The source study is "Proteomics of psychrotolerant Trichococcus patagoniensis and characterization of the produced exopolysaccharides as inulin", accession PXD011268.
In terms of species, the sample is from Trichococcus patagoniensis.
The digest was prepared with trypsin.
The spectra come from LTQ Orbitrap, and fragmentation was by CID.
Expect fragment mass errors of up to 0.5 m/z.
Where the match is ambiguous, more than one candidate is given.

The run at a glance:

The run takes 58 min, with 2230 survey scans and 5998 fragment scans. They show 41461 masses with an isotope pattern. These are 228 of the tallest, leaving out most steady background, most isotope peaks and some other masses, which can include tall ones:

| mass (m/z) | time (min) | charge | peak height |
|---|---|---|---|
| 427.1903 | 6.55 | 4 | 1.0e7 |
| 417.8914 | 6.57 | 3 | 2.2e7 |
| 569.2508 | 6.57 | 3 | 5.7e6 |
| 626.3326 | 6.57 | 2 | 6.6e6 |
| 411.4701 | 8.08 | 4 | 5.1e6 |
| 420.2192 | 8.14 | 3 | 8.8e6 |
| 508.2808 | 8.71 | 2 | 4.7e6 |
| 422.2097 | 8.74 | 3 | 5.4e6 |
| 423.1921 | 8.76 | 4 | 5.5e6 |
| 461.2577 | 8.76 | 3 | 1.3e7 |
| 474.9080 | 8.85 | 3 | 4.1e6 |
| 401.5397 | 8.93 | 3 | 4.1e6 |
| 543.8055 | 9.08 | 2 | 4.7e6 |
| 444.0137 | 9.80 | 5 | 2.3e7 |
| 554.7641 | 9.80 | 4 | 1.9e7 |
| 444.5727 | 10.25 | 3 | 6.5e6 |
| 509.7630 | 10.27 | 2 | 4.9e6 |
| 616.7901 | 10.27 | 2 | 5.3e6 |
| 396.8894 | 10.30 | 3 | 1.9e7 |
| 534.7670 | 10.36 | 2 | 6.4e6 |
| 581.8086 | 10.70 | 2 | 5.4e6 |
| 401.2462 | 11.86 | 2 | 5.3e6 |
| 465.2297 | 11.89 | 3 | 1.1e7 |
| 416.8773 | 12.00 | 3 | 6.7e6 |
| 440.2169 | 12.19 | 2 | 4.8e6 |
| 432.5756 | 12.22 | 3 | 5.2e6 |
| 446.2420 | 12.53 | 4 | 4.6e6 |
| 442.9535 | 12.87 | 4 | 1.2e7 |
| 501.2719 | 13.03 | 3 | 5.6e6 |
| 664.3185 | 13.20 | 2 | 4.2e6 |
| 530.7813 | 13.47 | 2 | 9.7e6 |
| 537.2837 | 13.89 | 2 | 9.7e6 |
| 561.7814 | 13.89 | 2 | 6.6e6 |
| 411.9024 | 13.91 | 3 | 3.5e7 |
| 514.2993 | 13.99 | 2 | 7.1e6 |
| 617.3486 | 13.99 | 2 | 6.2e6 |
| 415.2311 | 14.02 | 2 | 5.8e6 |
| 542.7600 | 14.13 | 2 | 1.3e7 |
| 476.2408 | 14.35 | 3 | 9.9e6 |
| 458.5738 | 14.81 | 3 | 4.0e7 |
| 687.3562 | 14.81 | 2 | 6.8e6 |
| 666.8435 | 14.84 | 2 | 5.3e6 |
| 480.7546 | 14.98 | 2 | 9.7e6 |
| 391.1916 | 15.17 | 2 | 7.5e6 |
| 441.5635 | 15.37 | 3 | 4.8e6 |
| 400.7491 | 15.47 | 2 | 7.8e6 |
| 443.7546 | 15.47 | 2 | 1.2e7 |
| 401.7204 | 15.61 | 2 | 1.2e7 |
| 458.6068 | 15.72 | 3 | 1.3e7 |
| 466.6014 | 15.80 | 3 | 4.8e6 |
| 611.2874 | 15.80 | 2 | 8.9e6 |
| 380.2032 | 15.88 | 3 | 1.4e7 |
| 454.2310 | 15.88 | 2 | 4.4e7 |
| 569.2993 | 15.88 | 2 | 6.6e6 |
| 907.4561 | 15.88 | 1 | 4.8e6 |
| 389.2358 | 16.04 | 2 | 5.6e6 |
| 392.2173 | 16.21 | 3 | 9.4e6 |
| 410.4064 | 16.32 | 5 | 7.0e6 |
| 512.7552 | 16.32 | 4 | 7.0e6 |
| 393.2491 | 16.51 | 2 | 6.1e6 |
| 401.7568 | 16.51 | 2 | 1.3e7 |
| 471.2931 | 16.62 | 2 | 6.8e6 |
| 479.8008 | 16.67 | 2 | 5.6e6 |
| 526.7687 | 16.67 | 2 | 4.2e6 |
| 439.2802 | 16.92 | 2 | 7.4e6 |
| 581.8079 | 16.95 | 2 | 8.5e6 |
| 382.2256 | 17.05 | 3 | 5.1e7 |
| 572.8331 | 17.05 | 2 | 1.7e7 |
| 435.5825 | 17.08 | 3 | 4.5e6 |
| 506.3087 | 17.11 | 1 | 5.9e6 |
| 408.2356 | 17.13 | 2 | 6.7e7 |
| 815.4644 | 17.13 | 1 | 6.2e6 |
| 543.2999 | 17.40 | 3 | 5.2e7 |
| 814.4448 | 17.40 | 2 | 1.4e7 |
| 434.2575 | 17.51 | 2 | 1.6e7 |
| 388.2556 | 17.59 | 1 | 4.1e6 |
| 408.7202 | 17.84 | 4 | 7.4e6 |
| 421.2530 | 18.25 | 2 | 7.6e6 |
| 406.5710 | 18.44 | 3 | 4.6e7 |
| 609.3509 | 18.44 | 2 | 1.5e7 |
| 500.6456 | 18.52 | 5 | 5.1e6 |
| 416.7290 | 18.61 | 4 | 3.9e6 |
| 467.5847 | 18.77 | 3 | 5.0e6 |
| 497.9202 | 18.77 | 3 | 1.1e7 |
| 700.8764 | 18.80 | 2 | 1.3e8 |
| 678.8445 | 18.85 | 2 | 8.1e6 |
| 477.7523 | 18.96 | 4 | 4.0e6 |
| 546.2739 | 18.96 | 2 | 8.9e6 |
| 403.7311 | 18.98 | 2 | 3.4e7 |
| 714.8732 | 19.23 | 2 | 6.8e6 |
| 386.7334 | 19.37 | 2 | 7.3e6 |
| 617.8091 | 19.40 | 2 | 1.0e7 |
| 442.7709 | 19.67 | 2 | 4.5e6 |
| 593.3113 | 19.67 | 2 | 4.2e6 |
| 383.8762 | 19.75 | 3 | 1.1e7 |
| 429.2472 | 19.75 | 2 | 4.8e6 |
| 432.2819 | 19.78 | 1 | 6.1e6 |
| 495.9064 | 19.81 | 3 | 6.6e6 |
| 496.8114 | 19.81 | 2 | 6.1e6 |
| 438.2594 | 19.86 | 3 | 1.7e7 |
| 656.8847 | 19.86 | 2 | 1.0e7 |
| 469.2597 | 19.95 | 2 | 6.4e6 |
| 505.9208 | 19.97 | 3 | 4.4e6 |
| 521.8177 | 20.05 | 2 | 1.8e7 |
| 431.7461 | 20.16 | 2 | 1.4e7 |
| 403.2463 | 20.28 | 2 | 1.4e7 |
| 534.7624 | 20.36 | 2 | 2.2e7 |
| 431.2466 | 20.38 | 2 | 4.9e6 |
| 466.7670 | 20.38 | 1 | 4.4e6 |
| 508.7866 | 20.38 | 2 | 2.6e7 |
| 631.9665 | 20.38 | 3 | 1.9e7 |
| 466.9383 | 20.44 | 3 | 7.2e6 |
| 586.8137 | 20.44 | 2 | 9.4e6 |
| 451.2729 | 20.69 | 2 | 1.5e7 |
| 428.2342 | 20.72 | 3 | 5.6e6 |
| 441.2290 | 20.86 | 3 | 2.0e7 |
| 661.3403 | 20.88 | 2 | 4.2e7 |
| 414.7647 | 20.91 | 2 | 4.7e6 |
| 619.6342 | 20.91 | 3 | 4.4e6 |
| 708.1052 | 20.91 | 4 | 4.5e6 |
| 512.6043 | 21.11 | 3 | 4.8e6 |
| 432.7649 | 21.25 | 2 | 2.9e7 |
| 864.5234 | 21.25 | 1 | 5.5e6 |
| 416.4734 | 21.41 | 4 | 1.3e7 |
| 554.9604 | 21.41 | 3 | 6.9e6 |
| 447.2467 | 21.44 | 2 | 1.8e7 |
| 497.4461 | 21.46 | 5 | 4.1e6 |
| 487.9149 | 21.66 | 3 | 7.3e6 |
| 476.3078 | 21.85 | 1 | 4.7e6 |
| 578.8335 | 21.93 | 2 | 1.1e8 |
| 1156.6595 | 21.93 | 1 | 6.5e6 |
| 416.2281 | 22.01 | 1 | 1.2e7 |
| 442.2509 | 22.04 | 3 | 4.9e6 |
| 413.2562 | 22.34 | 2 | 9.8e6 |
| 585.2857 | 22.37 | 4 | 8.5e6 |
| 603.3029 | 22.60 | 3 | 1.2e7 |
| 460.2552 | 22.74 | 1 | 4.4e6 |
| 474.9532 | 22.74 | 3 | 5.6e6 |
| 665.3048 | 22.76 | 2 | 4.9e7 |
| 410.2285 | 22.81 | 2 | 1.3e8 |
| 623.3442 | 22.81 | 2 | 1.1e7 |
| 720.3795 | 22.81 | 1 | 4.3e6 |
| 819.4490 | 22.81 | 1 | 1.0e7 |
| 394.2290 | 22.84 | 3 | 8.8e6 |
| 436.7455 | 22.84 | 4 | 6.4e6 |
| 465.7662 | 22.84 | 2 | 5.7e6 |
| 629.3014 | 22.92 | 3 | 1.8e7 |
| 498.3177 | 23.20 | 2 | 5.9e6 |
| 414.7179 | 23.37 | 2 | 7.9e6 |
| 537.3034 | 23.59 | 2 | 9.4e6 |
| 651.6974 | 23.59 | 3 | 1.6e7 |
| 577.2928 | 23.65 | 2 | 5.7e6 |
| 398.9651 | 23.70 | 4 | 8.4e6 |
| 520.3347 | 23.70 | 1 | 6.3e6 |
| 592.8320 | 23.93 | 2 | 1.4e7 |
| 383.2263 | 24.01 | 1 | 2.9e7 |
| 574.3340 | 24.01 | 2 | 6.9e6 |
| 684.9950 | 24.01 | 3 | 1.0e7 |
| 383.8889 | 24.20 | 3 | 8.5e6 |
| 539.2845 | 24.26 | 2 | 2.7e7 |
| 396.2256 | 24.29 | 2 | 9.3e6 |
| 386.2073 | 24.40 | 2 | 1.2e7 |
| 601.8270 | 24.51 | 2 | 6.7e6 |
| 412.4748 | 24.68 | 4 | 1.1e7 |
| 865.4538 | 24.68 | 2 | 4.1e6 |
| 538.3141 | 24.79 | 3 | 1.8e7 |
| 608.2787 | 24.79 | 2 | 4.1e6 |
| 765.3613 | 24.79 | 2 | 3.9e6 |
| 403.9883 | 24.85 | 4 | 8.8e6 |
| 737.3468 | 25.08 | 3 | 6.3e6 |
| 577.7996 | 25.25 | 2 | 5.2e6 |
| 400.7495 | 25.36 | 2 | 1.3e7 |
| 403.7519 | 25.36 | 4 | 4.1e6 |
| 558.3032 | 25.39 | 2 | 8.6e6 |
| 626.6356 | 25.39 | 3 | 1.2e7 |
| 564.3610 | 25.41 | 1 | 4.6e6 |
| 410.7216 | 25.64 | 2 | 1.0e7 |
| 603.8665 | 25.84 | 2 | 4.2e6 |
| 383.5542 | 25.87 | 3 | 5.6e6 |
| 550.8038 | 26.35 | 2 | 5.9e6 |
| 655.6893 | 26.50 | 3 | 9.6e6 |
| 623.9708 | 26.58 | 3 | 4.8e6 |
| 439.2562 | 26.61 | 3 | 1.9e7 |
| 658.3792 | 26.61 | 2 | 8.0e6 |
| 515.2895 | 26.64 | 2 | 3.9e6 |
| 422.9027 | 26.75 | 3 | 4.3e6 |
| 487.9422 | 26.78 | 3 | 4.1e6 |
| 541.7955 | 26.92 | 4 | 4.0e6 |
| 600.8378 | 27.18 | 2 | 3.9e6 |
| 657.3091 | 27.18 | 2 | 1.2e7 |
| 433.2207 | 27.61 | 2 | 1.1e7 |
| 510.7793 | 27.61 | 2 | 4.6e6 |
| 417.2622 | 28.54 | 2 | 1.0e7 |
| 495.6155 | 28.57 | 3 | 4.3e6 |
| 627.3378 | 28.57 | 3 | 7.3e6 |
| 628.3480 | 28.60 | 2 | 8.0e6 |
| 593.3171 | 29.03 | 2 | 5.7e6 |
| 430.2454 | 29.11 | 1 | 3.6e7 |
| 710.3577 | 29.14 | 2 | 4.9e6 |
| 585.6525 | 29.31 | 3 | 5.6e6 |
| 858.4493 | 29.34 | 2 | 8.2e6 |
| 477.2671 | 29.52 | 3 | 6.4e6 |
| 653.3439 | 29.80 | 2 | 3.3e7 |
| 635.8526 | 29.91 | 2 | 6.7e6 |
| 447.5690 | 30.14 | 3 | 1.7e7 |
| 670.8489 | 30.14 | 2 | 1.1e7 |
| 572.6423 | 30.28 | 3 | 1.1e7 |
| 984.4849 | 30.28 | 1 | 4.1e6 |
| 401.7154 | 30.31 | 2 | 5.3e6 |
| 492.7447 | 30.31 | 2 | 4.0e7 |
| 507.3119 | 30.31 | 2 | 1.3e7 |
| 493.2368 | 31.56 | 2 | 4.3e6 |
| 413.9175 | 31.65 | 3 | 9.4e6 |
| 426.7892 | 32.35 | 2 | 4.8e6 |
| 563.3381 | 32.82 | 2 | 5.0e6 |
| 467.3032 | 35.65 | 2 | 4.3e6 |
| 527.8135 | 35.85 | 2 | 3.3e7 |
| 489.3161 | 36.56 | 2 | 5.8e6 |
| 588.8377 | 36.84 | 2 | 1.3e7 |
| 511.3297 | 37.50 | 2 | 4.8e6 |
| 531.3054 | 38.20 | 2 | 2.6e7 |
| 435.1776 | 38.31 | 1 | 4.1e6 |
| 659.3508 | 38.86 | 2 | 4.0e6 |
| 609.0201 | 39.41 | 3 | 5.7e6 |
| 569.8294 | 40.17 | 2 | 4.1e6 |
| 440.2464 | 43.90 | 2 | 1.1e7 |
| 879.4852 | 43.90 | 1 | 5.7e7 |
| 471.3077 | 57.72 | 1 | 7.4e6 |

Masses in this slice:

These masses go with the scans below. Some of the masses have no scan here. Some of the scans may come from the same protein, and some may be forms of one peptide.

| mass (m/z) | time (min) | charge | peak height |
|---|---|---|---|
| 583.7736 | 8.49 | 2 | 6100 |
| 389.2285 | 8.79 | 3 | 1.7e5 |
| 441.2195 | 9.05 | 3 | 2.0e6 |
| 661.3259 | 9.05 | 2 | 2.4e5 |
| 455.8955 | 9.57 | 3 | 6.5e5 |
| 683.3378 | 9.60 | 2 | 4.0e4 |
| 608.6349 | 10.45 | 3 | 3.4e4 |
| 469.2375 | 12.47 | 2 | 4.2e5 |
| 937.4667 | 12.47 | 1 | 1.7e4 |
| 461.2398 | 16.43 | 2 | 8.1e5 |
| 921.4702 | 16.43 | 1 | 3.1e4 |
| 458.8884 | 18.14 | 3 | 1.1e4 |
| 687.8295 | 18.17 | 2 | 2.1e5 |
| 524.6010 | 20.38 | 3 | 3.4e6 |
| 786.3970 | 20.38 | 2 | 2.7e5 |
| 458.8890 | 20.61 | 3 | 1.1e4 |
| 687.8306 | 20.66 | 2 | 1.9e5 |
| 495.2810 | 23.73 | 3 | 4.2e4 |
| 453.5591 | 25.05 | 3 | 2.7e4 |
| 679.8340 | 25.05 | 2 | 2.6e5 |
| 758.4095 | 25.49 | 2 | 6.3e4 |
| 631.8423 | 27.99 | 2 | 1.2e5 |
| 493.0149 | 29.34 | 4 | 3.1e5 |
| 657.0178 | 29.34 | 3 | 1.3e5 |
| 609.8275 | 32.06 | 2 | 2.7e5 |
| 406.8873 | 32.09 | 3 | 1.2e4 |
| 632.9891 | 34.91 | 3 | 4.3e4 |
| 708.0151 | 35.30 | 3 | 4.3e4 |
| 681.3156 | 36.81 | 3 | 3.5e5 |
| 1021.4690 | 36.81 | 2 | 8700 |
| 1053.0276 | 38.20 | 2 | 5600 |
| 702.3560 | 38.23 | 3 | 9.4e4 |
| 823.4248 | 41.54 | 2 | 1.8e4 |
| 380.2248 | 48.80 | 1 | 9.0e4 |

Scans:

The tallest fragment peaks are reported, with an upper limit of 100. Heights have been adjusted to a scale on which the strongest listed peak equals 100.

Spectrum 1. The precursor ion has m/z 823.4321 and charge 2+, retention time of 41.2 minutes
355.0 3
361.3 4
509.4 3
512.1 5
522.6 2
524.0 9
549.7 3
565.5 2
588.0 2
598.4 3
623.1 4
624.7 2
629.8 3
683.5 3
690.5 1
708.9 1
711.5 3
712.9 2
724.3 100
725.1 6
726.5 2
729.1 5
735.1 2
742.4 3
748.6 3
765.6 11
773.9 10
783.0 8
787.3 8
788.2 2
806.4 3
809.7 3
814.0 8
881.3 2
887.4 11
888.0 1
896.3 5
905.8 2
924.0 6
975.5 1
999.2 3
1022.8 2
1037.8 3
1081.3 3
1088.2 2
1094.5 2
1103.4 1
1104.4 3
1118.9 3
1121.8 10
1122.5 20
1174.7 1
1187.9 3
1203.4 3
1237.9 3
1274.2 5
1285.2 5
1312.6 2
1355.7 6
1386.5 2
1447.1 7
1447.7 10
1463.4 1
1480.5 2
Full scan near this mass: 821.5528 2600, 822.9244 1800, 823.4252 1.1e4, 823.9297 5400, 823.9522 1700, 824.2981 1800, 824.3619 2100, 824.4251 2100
Peak annotations: 524.0 y4, 623.1 y5, 1447.7 y13, 724.3 y13^2, 773.9 y14^2, 881.3 b8, 1122.5 b11, 1104.4 b11-H2O, 1094.5 a11
Hits:
* VVPLEDEVAAVYADR 99%
Protein: Zinc transport system substrate-binding protein (C8U37_10214, A0A2T5IQ09)

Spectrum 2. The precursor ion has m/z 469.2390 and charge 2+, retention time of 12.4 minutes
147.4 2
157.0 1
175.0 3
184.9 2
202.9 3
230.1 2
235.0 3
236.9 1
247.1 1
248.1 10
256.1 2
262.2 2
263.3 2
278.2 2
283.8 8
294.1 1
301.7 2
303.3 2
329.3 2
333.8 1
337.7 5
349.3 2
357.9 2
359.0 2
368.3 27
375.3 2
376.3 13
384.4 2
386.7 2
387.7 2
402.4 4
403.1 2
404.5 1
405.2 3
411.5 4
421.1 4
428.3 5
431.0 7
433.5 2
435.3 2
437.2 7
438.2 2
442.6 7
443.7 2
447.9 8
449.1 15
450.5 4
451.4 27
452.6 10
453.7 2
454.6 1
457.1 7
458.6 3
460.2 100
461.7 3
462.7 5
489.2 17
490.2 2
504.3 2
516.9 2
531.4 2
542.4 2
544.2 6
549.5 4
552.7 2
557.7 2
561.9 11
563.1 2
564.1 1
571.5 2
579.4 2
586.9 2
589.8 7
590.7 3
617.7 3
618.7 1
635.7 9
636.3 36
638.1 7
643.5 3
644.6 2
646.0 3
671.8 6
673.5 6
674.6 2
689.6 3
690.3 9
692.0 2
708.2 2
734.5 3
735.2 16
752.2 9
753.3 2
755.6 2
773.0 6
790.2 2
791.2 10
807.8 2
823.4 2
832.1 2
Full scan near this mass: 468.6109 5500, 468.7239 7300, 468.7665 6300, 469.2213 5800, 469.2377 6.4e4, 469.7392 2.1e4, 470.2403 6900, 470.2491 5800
Peak annotations: 248.1 y2, 376.3 y3, 489.2 y4, 636.3 y5, 735.2 y6, 368.3 y6^2, 202.9 b2, 449.1 b4, 690.3 b6, 791.2 b7, 431.0 b4-H2O, 544.2 b5-H2O, 175.0 a2, 421.1 a4, 460.2 precursor-H2O^2, 490.2 y4 isotope
Hits:
* DSVM(ox)LQTK 99%
Protein: Putative oxidoreductase (C8U37_11191, A0A2T5IJK2)

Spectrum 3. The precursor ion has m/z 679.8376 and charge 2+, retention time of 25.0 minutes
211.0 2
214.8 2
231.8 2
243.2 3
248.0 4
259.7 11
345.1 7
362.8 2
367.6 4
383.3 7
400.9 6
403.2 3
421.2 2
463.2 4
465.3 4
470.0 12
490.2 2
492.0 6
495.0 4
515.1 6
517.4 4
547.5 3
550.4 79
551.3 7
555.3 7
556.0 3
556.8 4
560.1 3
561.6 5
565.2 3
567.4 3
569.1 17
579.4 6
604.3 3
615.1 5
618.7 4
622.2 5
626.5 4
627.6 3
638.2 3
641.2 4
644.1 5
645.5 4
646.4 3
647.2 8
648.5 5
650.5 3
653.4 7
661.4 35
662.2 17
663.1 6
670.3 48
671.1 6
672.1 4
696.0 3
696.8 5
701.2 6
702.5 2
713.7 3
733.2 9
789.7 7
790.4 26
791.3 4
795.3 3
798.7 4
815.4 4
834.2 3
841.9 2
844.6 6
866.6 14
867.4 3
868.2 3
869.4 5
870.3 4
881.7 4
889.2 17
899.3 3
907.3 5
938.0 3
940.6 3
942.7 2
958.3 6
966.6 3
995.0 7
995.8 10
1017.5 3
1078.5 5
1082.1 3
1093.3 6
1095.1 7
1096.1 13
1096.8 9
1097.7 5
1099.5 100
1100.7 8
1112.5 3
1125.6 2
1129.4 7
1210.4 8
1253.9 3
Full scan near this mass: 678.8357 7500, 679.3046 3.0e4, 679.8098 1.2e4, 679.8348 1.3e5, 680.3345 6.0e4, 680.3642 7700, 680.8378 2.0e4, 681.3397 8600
Peak annotations: 515.1 y4, 733.2 y6, 790.4 y7, 889.2 y8, 1099.5 y10, 550.4 y10^2, 259.7 b2, 470.0 b4, 569.1 b5, 958.3 b9, 1210.4 y11-NH3, 791.3 y7 isotope
Hits:
* MQPIVGSMNPER 99%
Protein: Putative oxidoreductase (C8U37_11191, A0A2T5IJK2)

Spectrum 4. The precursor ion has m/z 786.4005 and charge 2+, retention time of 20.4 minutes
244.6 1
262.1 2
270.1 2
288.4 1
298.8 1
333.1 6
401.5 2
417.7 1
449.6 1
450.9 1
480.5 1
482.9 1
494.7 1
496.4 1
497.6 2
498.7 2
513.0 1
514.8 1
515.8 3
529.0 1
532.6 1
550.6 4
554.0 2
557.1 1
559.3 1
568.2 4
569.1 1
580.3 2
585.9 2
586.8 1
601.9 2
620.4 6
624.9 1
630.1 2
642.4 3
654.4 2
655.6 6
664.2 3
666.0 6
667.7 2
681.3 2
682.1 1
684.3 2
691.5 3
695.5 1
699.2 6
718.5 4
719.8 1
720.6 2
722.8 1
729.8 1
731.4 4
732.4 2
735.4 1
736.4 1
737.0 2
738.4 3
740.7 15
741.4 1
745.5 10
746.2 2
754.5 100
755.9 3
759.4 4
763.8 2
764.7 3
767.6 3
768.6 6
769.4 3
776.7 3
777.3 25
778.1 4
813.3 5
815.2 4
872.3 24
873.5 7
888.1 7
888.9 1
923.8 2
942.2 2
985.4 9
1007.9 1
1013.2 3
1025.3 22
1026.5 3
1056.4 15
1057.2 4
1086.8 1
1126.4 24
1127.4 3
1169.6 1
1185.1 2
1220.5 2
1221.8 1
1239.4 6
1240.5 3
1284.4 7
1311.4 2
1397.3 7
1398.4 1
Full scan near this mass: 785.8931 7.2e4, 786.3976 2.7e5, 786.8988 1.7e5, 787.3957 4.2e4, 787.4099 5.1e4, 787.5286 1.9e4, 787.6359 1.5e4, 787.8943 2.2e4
Peak annotations: 630.1 y6, 759.4 y7, 1025.3 y9, 1126.4 y10, 1239.4 y11, 620.4 y11^2, 655.6 y12^2, 262.1 b2, 333.1 b3, 684.3 b6, 813.3 b7, 942.2 b8, 1013.2 b9, 1284.4 b12, 666.0 b6-H2O, 985.4 a9, 777.3 precursor-H2O^2, 1026.5 y9 isotope, 1127.4 y10 isotope, 1240.5 y11 isotope
Hits:
* M(ox)NALTHEEATAVIR 99%
Protein: Putative oxidoreductase (C8U37_11191, A0A2T5IJK2)

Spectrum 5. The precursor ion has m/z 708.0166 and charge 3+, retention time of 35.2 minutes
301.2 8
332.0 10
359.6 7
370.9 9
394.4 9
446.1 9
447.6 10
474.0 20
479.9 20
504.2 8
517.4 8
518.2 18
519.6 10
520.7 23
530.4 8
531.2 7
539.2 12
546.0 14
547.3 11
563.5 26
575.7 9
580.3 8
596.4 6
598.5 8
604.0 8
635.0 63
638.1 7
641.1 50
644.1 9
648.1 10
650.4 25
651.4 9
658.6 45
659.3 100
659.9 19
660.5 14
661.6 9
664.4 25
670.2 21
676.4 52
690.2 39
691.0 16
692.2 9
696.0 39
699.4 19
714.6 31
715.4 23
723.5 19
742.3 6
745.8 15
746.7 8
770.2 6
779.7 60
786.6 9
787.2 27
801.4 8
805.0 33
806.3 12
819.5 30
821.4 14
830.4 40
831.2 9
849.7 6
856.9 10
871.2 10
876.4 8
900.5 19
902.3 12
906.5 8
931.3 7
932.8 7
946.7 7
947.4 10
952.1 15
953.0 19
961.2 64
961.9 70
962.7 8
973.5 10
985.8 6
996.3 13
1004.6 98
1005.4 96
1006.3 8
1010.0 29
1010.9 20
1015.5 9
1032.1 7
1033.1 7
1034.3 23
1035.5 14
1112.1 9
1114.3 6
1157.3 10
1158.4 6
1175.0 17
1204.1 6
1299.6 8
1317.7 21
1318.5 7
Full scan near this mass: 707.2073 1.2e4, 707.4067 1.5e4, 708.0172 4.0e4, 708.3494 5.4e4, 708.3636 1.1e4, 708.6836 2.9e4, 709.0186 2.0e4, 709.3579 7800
Peak annotations: 332.0 y3, 504.2 y5, 947.4 y9, 474.0 y9^2, 1034.3 y10, 659.3 y12^2, 723.5 y13^2, 779.7 y14^2, 830.4 y15^2, 961.9 y17^2, 641.1 y17^3, 1004.6 y18^2, 805.0 b7, 902.3 b8, 546.0 b5-H2O, 787.2 b7-H2O, 1035.5 y10 isotope
Hits:
* ISDM(ox)TIQPWSPFQAGN(deam)GKK 90%
Protein: Putative oxidoreductase (C8U37_11191, A0A2T5IJK2)

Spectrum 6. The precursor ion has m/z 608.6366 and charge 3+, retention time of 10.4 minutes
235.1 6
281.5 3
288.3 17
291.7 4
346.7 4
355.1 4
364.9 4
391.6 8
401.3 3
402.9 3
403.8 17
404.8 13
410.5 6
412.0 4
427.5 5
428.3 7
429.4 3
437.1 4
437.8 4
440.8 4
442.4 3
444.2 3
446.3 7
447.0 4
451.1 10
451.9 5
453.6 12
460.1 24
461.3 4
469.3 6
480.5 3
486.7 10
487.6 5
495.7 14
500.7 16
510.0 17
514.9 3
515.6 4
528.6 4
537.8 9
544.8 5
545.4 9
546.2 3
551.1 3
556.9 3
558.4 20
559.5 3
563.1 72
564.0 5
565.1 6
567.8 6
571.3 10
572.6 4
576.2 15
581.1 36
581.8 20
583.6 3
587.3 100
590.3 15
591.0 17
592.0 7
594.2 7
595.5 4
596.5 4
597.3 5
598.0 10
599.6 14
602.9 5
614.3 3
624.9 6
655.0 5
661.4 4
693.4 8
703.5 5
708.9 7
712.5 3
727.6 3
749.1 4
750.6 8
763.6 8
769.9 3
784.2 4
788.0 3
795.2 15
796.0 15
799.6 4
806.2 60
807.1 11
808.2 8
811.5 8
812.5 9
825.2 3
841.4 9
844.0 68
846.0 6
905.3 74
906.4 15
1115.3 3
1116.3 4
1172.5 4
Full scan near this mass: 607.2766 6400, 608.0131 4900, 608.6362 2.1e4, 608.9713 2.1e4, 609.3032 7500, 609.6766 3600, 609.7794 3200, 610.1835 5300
Peak annotations: 749.1 y6, 905.3 y8, 453.6 y8^2, 1115.3 y10, 558.4 y10^2, 795.2 y14^2, 844.0 y15^2, 235.1 b2, 581.1 b5, 460.1 b8^2, 451.1 b8-H2O^2, 403.8 b7^2 or y7^2, 500.7 b9-H2O^2 or y9-H2O^2, 510.0 y9^2 or b9^2, 563.1 y15^3 or b5-H2O, 806.2 y7 or b7, 906.4 y8 isotope
Hits:
* HPAKM(ox)QPIVGSM(ox)NPER 99%
Protein: Putative oxidoreductase (C8U37_11191, A0A2T5IJK2)

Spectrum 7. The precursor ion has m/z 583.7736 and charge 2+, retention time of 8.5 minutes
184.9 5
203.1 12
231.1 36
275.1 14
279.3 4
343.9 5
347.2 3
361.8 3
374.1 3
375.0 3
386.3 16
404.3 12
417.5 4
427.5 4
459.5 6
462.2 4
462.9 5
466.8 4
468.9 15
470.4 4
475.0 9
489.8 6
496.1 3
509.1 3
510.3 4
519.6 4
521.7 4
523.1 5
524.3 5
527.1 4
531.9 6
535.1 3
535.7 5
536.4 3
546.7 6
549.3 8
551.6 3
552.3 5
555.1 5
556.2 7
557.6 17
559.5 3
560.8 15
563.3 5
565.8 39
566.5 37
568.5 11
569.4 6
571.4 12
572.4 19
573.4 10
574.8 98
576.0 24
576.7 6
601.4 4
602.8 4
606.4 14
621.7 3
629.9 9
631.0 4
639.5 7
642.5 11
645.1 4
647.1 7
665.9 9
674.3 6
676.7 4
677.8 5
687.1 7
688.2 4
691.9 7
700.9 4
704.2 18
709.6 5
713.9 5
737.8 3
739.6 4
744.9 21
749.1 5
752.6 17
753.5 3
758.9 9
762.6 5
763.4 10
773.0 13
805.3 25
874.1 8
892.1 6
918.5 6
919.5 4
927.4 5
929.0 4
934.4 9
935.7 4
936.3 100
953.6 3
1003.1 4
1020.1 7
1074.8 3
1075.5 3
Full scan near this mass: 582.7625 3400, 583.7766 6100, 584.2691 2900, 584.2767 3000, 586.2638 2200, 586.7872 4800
Peak annotations: 275.1 y2, 404.3 y3, 475.0 y4, 704.2 y6, 805.3 y7, 936.3 y8, 468.9 y8^2, 231.1 b2, 763.4 b7, 386.3 y3-H2O, 674.3 b6-H2O, 203.1 a2, 574.8 precursor-H2O^2
Hits:
* TEMTQTAEQK 99%
Protein: Branched-chain-amino-acid aminotransferase (C8U37_1301, A0A2T5I8S7)

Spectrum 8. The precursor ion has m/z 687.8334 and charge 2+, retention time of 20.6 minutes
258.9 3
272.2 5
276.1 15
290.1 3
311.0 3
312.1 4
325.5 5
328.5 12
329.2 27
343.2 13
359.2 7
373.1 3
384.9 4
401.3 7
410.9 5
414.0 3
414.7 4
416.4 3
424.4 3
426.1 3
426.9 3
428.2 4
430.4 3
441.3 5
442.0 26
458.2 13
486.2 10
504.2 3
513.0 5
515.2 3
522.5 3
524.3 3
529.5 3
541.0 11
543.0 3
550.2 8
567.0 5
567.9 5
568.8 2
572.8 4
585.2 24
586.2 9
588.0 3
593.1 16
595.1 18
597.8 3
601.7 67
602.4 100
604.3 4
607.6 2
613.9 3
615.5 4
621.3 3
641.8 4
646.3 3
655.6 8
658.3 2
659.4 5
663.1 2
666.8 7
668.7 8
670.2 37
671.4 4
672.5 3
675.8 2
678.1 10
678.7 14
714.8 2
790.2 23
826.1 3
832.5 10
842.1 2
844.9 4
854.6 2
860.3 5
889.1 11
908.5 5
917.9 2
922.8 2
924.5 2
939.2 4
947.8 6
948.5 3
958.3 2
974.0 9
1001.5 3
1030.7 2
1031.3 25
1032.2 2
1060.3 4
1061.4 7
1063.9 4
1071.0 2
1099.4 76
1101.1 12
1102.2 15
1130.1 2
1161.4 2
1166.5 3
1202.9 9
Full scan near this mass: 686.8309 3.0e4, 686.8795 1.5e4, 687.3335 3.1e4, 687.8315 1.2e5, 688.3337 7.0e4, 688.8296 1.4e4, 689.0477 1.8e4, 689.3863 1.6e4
Relative to scan 3, the neutral mass is about 15.99 Da heavier. Shared peaks include scan 3's y4, y7, y8 and y10. Shifted by that mass: scan 3's b2 to 276.1, b4 to 486.2, b5 to 585.2.
Peak annotations: 401.3 y3, 515.2 y4, 646.3 y5, 790.2 y7, 889.1 y8, 1099.4 y10, 276.1 b2, 373.1 b3, 486.2 b4, 585.2 b5, 860.3 b8, 458.2 a4, 678.7 precursor-H2O^2, 586.2 b5 isotope
Hits:
* M(ox)QPIVGSMNPER 99%
Protein: Putative oxidoreductase (C8U37_11191, A0A2T5IJK2)

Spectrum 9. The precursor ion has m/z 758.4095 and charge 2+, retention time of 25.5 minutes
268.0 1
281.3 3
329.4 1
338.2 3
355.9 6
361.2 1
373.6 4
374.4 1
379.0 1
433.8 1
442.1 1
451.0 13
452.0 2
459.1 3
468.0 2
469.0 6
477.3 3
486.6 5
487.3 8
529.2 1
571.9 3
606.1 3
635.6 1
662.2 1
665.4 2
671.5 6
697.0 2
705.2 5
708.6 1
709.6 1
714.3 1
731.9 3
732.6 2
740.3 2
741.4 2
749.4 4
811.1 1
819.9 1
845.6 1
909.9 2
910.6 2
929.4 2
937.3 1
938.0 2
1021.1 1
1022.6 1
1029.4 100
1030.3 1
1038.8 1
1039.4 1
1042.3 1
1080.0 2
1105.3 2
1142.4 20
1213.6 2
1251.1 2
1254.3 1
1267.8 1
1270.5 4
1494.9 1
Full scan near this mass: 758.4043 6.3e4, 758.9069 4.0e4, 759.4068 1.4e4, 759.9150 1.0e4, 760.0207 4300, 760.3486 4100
Peak annotations: 477.3 y4, 606.1 y5, 705.2 y6, 1029.4 y9, 1142.4 y10, 571.9 y10^2, 1270.5 y12, 671.5 y13^2, 487.3 b6, 355.9 b5-H2O, 469.0 b6-H2O, 749.4 precursor-H2O^2, 1030.3 y9 isotope
Hits:
* SSAGALPLNVETQTK 99%
Protein: L-cystine uptake protein TcyP (C8U37_104119, A0A2T5INS3)

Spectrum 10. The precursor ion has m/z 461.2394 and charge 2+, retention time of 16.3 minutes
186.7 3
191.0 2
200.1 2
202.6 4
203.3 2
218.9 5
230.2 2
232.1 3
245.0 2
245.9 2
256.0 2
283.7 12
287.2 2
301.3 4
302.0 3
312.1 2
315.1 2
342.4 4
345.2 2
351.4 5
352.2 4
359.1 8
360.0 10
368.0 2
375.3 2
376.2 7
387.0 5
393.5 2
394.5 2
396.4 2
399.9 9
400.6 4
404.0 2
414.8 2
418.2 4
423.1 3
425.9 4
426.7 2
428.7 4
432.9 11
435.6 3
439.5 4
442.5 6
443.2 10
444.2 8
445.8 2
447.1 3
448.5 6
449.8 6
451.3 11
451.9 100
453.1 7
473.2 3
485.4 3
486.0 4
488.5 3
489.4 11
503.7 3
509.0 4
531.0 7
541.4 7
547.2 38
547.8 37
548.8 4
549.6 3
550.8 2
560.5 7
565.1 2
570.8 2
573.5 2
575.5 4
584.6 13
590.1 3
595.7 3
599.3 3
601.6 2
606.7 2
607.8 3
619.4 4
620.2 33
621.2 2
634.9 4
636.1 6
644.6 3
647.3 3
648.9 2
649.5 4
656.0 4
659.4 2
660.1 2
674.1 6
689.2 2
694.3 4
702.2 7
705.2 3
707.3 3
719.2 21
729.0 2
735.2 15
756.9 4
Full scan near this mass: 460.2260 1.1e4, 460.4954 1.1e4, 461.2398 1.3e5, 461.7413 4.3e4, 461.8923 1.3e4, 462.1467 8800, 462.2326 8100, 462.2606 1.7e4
Against scan 2, this peptide measures about 16.00 Da lighter. The peaks in common include that scan's y3 and y4. Moved by the same mass, divided by the ion's charge: that scan's b4 to 432.9, b6 to 674.1, y5 to 620.2, y6 to 719.2, y6^2 to 360.0.
Peak annotations: 376.2 y3, 489.4 y4, 620.2 y5, 719.2 y6, 360.0 y6^2, 432.9 b4, 674.1 b6, 451.9 precursor-H2O^2, 621.2 y5 isotope
Hits:
* DSVMLQTK 90%
Protein: Putative oxidoreductase (C8U37_11191, A0A2T5IJK2)

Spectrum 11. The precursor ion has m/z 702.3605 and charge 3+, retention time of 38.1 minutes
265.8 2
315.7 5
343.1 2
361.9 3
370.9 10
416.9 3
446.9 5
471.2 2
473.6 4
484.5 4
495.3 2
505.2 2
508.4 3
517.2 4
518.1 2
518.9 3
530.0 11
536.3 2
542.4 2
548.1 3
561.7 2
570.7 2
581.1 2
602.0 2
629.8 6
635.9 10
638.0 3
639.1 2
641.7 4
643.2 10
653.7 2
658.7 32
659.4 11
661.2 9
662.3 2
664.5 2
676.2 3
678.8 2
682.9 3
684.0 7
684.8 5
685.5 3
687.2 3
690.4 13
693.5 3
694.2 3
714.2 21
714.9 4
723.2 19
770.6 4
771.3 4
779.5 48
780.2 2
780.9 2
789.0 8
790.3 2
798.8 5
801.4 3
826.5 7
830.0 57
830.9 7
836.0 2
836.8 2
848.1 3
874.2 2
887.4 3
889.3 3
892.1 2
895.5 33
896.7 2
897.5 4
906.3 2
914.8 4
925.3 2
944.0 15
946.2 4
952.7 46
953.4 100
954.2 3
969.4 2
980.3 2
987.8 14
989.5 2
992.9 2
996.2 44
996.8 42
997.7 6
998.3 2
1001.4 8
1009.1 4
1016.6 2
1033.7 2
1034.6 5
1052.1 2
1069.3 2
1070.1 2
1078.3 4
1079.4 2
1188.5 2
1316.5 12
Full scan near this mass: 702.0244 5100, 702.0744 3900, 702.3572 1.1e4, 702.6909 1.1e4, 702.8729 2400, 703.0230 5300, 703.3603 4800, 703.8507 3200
Against scan 5, this peptide measures about 16.97 Da lighter. Shared peaks include that scan's y9^2, y13^2, y14^2 and y15^2. Moved by the same mass, divided by the ion's charge: scan 5's y17^2 to 953.4, y17^3 to 635.9, y18^2 to 996.2.
Peak annotations: 473.6 y9^2, 517.2 y10^2, 1316.5 y12, 658.7 y12^2, 723.2 y13^2, 779.5 y14^2, 830.0 y15^2, 895.5 y16^2, 953.4 y17^2, 635.9 y17^3, 996.2 y18^2, 446.9 b4, 548.1 b5, 661.2 b6, 789.0 b7, 944.0 y17-H2O^2, 530.0 b5-H2O, 643.2 b6-H2O, 714.2 y13-NH3^2 or y13-H2O^2, 987.8 y18-NH3^2 or y18-H2O^2, 662.3 b6 isotope
Hits:
* ISDMTIQPWSPFQAGNGKK 99%
Protein: Putative oxidoreductase (C8U37_11191, A0A2T5IJK2)

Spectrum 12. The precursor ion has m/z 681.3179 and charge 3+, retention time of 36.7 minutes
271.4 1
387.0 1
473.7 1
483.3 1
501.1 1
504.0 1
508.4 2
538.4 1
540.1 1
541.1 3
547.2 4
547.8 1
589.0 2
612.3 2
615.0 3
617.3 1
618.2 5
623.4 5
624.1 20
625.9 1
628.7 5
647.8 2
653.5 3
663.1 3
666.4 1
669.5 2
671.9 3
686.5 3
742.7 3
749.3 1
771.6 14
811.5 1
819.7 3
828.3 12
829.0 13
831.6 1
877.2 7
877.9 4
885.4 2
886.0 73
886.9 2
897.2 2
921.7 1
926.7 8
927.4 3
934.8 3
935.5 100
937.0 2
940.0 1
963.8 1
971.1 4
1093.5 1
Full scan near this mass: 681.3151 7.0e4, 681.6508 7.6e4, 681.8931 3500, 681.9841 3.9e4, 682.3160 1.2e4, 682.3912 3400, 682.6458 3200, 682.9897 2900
Peak annotations: 623.4 y5, 547.2 y9^2, 628.7 y10^2, 686.5 y11^2, 742.7 y12^2, 771.6 y13^2, 828.3 y14^2, 886.0 y15^2, 935.5 y16^2, 624.1 y16^3, 971.1 y17^2, 647.8 y17^3
Hits:
* TAVDNGIDYFDHADIYGR 99%
Protein: Putative oxidoreductase (C8U37_11191, A0A2T5IJK2)

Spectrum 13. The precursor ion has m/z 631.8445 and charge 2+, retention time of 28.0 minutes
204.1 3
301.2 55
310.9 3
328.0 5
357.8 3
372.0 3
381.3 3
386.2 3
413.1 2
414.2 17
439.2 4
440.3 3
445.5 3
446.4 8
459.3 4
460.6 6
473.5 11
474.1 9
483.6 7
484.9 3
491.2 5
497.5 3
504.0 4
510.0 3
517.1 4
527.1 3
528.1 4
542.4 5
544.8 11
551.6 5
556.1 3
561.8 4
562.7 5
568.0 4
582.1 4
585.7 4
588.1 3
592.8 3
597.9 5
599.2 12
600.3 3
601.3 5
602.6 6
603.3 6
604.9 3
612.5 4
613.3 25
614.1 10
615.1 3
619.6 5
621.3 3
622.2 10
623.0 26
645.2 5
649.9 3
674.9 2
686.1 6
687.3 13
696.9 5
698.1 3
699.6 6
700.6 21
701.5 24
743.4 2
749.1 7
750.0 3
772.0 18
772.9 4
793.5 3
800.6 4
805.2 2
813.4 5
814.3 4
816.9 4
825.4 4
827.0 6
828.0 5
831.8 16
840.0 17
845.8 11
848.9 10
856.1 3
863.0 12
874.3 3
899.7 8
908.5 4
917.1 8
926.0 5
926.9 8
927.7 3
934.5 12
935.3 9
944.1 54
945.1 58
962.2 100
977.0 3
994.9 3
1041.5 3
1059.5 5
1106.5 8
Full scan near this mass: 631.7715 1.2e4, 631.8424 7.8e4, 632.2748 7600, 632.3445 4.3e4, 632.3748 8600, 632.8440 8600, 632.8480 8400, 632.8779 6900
Peak annotations: 204.1 y2, 301.2 y3, 414.2 y4, 527.1 y5, 614.1 y6, 772.0 y8, 1106.5 y11, 328.0 b4, 491.2 b5, 962.2 b10, 1059.5 b11, 310.9 b4-NH3, 474.1 b5-NH3, 944.1 b10-H2O, 544.8 y11-H2O^2 or b6-NH3, 623.0 precursor-H2O^2, 615.1 y6 isotope, 772.9 y8 isotope
Hits:
* VGGNYASSLLPGK 99%
Protein: Branched-chain-amino-acid aminotransferase (C8U37_1301, A0A2T5I8S7)

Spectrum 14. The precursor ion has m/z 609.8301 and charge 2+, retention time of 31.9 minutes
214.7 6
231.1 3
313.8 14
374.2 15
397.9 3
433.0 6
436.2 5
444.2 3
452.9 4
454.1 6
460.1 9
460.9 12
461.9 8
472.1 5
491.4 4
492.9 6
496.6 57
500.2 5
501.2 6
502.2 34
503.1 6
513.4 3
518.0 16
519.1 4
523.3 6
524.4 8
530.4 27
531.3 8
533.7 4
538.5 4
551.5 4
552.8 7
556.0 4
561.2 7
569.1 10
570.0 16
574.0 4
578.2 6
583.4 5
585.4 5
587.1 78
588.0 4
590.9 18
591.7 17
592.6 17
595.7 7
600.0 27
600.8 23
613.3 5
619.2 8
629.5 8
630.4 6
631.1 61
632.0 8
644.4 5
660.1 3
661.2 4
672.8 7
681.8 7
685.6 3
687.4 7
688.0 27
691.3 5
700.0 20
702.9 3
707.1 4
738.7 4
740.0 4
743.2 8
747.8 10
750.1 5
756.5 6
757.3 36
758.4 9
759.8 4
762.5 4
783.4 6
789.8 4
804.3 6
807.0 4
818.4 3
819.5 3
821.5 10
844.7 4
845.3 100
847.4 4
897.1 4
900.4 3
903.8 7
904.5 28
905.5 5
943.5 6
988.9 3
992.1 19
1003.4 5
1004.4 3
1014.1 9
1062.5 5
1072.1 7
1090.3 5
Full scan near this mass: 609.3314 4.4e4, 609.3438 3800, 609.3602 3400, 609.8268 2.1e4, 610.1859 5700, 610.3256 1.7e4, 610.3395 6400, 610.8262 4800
Peak annotations: 587.1 y7, 700.0 y8, 757.3 y9, 904.5 y10, 1003.4 y11, 502.2 y11^2, 313.8 b3, 460.9 b4, 518.0 b5, 631.1 b6, 688.0 b7, 1014.1 b11, 569.1 y7-H2O, 600.0 precursor-H2O^2, 519.1 b5 isotope, 588.0 y7 isotope, 632.0 b6 isotope, 758.4 y9 isotope, 905.5 y10 isotope, 1004.4 y11 isotope
Hits:
* DVVFGIGPAGTGK at M+1 90%
* LLM(ox)PEFPVEK 5%
Another sequence also explains some of the peaks.

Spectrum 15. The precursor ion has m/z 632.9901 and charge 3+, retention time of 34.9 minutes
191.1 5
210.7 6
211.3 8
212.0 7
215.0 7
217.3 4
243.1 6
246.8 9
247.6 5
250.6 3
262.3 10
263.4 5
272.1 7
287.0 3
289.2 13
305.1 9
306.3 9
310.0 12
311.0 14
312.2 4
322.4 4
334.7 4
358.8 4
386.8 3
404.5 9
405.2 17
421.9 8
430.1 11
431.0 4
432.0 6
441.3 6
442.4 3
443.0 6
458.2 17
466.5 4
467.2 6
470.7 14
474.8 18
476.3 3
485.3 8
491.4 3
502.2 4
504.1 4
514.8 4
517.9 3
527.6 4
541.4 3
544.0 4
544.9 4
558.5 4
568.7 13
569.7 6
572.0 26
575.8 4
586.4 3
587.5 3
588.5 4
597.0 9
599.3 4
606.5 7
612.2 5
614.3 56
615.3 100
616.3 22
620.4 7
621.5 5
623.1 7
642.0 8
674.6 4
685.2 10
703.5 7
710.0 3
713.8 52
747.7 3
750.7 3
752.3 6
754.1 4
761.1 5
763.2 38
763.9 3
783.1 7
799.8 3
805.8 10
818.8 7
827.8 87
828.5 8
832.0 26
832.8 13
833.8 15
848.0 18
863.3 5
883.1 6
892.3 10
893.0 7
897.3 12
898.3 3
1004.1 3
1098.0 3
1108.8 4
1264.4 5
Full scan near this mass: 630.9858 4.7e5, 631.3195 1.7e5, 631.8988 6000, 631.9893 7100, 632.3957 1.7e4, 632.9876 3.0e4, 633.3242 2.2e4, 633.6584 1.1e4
Peak annotations: 289.2 y2, 606.5 y10^2, 642.0 y11^2, 685.2 y12^2, 713.8 y13^2, 763.2 y14^2, 827.8 y15^2, 892.3 y16^2, 243.1 b2, 615.3 b6, 616.3 b6 isotope
Hits:
* IEEVGSANFFGITKDNR 99%
Protein: Branched-chain-amino-acid aminotransferase (C8U37_1301, A0A2T5I8S7)

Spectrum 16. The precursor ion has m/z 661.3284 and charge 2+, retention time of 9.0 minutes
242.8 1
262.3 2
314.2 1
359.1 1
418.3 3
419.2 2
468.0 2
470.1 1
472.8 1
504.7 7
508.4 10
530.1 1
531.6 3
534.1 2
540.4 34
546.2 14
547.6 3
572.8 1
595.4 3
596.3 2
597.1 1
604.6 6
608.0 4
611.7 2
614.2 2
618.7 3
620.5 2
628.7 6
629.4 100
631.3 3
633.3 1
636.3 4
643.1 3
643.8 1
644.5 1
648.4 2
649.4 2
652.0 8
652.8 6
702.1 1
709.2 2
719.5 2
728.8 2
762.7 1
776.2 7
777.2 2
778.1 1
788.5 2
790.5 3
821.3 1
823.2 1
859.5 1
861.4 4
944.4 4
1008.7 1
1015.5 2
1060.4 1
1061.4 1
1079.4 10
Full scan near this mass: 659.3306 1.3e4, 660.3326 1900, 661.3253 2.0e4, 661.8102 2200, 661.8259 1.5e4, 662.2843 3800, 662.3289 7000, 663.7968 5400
Peak annotations: 418.3 y4, 546.2 y5, 790.5 y7, 861.4 y8, 504.7 y9^2, 1079.4 y10, 540.4 y10^2, 776.2 b7, 944.4 b9-NH3, 652.0 precursor-H2O^2, 777.2 b7 isotope
Hits:
* IEAM(ox)AEDKGVSR 99%
Protein: Putative oxidoreductase (C8U37_11191, A0A2T5IJK2)

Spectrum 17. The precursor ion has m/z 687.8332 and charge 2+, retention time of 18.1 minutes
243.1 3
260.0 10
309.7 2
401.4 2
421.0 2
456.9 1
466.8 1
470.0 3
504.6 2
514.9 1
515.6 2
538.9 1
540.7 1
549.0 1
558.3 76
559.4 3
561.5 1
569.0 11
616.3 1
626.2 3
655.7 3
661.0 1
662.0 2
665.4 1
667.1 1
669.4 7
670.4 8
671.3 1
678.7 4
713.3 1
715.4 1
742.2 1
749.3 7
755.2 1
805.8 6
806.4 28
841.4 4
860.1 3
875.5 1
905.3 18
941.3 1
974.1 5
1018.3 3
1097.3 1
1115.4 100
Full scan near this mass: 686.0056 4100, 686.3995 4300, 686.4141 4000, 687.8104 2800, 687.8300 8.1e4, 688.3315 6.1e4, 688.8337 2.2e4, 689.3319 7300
Compared with scan 3, the neutral mass is about 15.99 Da heavier. Shared peaks include that scan's b2, b4 and b5. Shifted by that mass: scan 3's b9 to 974.1, y6 to 749.3, y7 to 806.4, y8 to 905.3, y10 to 1115.4.
Peak annotations: 662.0 y5, 749.3 y6, 806.4 y7, 905.3 y8, 1018.3 y9, 1115.4 y10, 558.3 y10^2, 260.0 b2, 470.0 b4, 569.0 b5, 626.2 b6, 860.1 b8, 974.1 b9, 243.1 b2-NH3, 678.7 precursor-H2O^2
Hits:
* MQPIVGSM(ox)NPER 99%
Protein: Putative oxidoreductase (C8U37_11191, A0A2T5IJK2)

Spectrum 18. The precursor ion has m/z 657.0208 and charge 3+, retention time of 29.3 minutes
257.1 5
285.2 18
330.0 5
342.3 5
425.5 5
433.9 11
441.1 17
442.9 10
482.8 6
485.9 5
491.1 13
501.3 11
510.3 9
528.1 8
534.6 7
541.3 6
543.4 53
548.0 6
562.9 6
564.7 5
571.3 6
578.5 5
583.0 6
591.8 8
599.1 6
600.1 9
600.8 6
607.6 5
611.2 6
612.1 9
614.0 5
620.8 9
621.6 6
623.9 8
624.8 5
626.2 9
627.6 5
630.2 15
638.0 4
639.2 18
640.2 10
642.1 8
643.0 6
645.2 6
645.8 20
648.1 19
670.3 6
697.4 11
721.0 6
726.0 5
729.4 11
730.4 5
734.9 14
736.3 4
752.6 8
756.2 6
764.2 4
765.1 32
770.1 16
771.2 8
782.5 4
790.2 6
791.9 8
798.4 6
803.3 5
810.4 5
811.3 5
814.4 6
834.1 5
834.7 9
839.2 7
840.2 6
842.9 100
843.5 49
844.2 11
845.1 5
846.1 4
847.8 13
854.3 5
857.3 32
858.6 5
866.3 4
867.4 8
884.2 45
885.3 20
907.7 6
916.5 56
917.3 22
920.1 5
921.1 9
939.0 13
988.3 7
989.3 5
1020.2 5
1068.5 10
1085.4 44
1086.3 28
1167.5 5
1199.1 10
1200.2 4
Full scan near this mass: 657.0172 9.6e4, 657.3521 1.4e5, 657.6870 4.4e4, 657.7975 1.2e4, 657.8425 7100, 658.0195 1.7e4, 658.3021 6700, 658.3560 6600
Peak annotations: 501.3 y4, 630.2 y5, 729.4 y6, 857.3 y7, 988.3 y8, 1085.4 y9, 600.1 y10^2, 765.1 y13^2, 814.4 y14^2, 842.9 y15^2, 916.5 y16^2, 441.1 b4, 528.1 b5, 642.1 b6, 770.1 b7, 884.2 b8, 442.9 b8^2, 491.1 b9^2, 620.8 b11^2, 670.3 b12^2, 734.9 b13^2, 847.8 b15^2, 543.4 y9^2 or y14^3, 730.4 y6 isotope, 771.2 b7 isotope, 885.3 b8 isotope, 989.3 y8 isotope, 1086.3 y9 isotope
Hits:
* HFGVSNQNPMQVELLKK 99%
Protein: Putative oxidoreductase (C8U37_11191, A0A2T5IJK2)

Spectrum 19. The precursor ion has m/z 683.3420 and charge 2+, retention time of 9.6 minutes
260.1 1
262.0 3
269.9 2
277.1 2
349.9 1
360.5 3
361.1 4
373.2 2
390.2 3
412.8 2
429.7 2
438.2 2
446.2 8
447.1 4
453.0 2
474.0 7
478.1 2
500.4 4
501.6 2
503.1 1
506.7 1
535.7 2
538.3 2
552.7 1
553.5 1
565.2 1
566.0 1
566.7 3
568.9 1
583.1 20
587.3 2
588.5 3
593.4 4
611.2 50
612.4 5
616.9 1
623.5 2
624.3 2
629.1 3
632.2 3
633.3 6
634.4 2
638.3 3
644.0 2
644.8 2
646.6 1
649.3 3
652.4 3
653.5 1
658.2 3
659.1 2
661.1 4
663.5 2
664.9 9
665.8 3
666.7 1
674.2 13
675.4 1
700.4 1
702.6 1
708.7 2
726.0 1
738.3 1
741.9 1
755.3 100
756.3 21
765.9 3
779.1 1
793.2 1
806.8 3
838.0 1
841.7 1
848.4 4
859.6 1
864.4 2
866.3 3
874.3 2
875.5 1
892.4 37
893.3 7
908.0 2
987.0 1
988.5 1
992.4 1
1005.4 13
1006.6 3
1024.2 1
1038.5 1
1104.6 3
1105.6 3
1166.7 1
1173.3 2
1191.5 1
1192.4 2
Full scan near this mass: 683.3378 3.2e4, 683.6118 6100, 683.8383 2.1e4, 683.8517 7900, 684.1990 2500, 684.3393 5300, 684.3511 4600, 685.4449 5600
Peak annotations: 658.2 y6, 755.3 y7, 892.4 y8, 1005.4 y9, 1104.6 y10, 262.0 b2, 361.1 b3, 611.2 b5, 866.3 b8, 874.3 y8-H2O, 848.4 b8-H2O, 446.2 a4, 583.1 a5, 674.2 precursor-H2O^2, 612.4 b5 isotope, 756.3 y7 isotope, 875.5 y8-H2O isotope, 893.3 y8 isotope, 1006.6 y9 isotope
Hits:
* TC(cam)VLHPASSTHR 99%
Protein: O-acetylhomoserine (Thiol)-lyase (C8U37_101176, A0A2T5IR78)

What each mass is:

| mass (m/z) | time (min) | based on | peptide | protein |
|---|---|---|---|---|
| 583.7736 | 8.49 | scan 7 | TEMTQTAEQK | Branched-chain-amino-acid aminotransferase (A0A2T5I8S7) |
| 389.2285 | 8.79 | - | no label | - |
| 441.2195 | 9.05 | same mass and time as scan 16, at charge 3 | IEAM(ox)AEDKGVSR | Putative oxidoreductase (A0A2T5IJK2) |
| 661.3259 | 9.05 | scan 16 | IEAM(ox)AEDKGVSR | Putative oxidoreductase (A0A2T5IJK2) |
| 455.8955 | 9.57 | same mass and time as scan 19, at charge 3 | TC(cam)VLHPASSTHR | O-acetylhomoserine (Thiol)-lyase (A0A2T5IR78) |
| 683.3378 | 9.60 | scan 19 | TC(cam)VLHPASSTHR | O-acetylhomoserine (Thiol)-lyase (A0A2T5IR78) |
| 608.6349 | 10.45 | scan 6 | HPAKM(ox)QPIVGSM(ox)NPER | Putative oxidoreductase (A0A2T5IJK2) |
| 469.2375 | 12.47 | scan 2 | DSVM(ox)LQTK | Putative oxidoreductase (A0A2T5IJK2) |
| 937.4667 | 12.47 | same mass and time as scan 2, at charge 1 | DSVM(ox)LQTK | Putative oxidoreductase (A0A2T5IJK2) |
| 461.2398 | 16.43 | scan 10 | DSVMLQTK | Putative oxidoreductase (A0A2T5IJK2) |
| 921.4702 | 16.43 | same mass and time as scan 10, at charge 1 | DSVMLQTK | Putative oxidoreductase (A0A2T5IJK2) |
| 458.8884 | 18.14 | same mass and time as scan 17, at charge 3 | MQPIVGSM(ox)NPER | Putative oxidoreductase (A0A2T5IJK2) |
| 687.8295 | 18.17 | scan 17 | MQPIVGSM(ox)NPER | Putative oxidoreductase (A0A2T5IJK2) |
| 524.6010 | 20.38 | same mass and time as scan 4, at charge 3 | M(ox)NALTHEEATAVIR | Putative oxidoreductase (A0A2T5IJK2) |
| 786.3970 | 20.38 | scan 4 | M(ox)NALTHEEATAVIR | Putative oxidoreductase (A0A2T5IJK2) |
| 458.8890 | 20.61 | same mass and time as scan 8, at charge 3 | M(ox)QPIVGSMNPER | Putative oxidoreductase (A0A2T5IJK2) |
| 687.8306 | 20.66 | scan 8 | M(ox)QPIVGSMNPER | Putative oxidoreductase (A0A2T5IJK2) |
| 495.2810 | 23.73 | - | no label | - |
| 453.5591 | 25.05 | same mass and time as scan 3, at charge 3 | MQPIVGSMNPER | Putative oxidoreductase (A0A2T5IJK2) |
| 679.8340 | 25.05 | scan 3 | MQPIVGSMNPER | Putative oxidoreductase (A0A2T5IJK2) |
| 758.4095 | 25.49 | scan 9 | SSAGALPLNVETQTK | L-cystine uptake protein TcyP (A0A2T5INS3) |
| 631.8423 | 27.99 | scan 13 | VGGNYASSLLPGK | Branched-chain-amino-acid aminotransferase (A0A2T5I8S7) |
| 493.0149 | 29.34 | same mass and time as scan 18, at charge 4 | HFGVSNQNPMQVELLKK | Putative oxidoreductase (A0A2T5IJK2) |
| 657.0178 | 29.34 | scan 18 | HFGVSNQNPMQVELLKK | Putative oxidoreductase (A0A2T5IJK2) |
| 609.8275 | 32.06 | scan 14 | DVVFGIGPAGTGK at M+1 | - |
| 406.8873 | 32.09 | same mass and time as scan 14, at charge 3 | DVVFGIGPAGTGK at M+1 | - |
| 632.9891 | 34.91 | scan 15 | IEEVGSANFFGITKDNR | Branched-chain-amino-acid aminotransferase (A0A2T5I8S7) |
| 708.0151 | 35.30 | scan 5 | ISDM(ox)TIQPWSPFQAGN(deam)GKK | Putative oxidoreductase (A0A2T5IJK2) |
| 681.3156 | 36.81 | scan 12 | TAVDNGIDYFDHADIYGR | Putative oxidoreductase (A0A2T5IJK2) |
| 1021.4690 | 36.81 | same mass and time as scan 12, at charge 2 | TAVDNGIDYFDHADIYGR | Putative oxidoreductase (A0A2T5IJK2) |
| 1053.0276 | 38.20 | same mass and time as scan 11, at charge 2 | ISDMTIQPWSPFQAGNGKK | Putative oxidoreductase (A0A2T5IJK2) |
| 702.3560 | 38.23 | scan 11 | ISDMTIQPWSPFQAGNGKK | Putative oxidoreductase (A0A2T5IJK2) |
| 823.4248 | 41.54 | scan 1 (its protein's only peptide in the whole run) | VVPLEDEVAAVYADR | Zinc transport system substrate-binding protein (A0A2T5IQ09) (rests on one peptide) |
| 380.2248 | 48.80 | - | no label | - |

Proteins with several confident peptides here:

- Scans 2, 3, 4, 5, 6, 8, 10, 11, 12, 16, 17 and 18: 8 peptides of Putative oxidoreductase (C8U37_11191, A0A2T5IJK2). These scans cover residues 23-54, 73-80, 144-160, 207-225, 241-252 and 263-278 of its 307 residues.
- Scans 7, 13 and 15: 3 peptides of Branched-chain-amino-acid aminotransferase (C8U37_1301, A0A2T5I8S7). These scans cover residues 2-11, 194-206 and 227-243 of its 349 residues.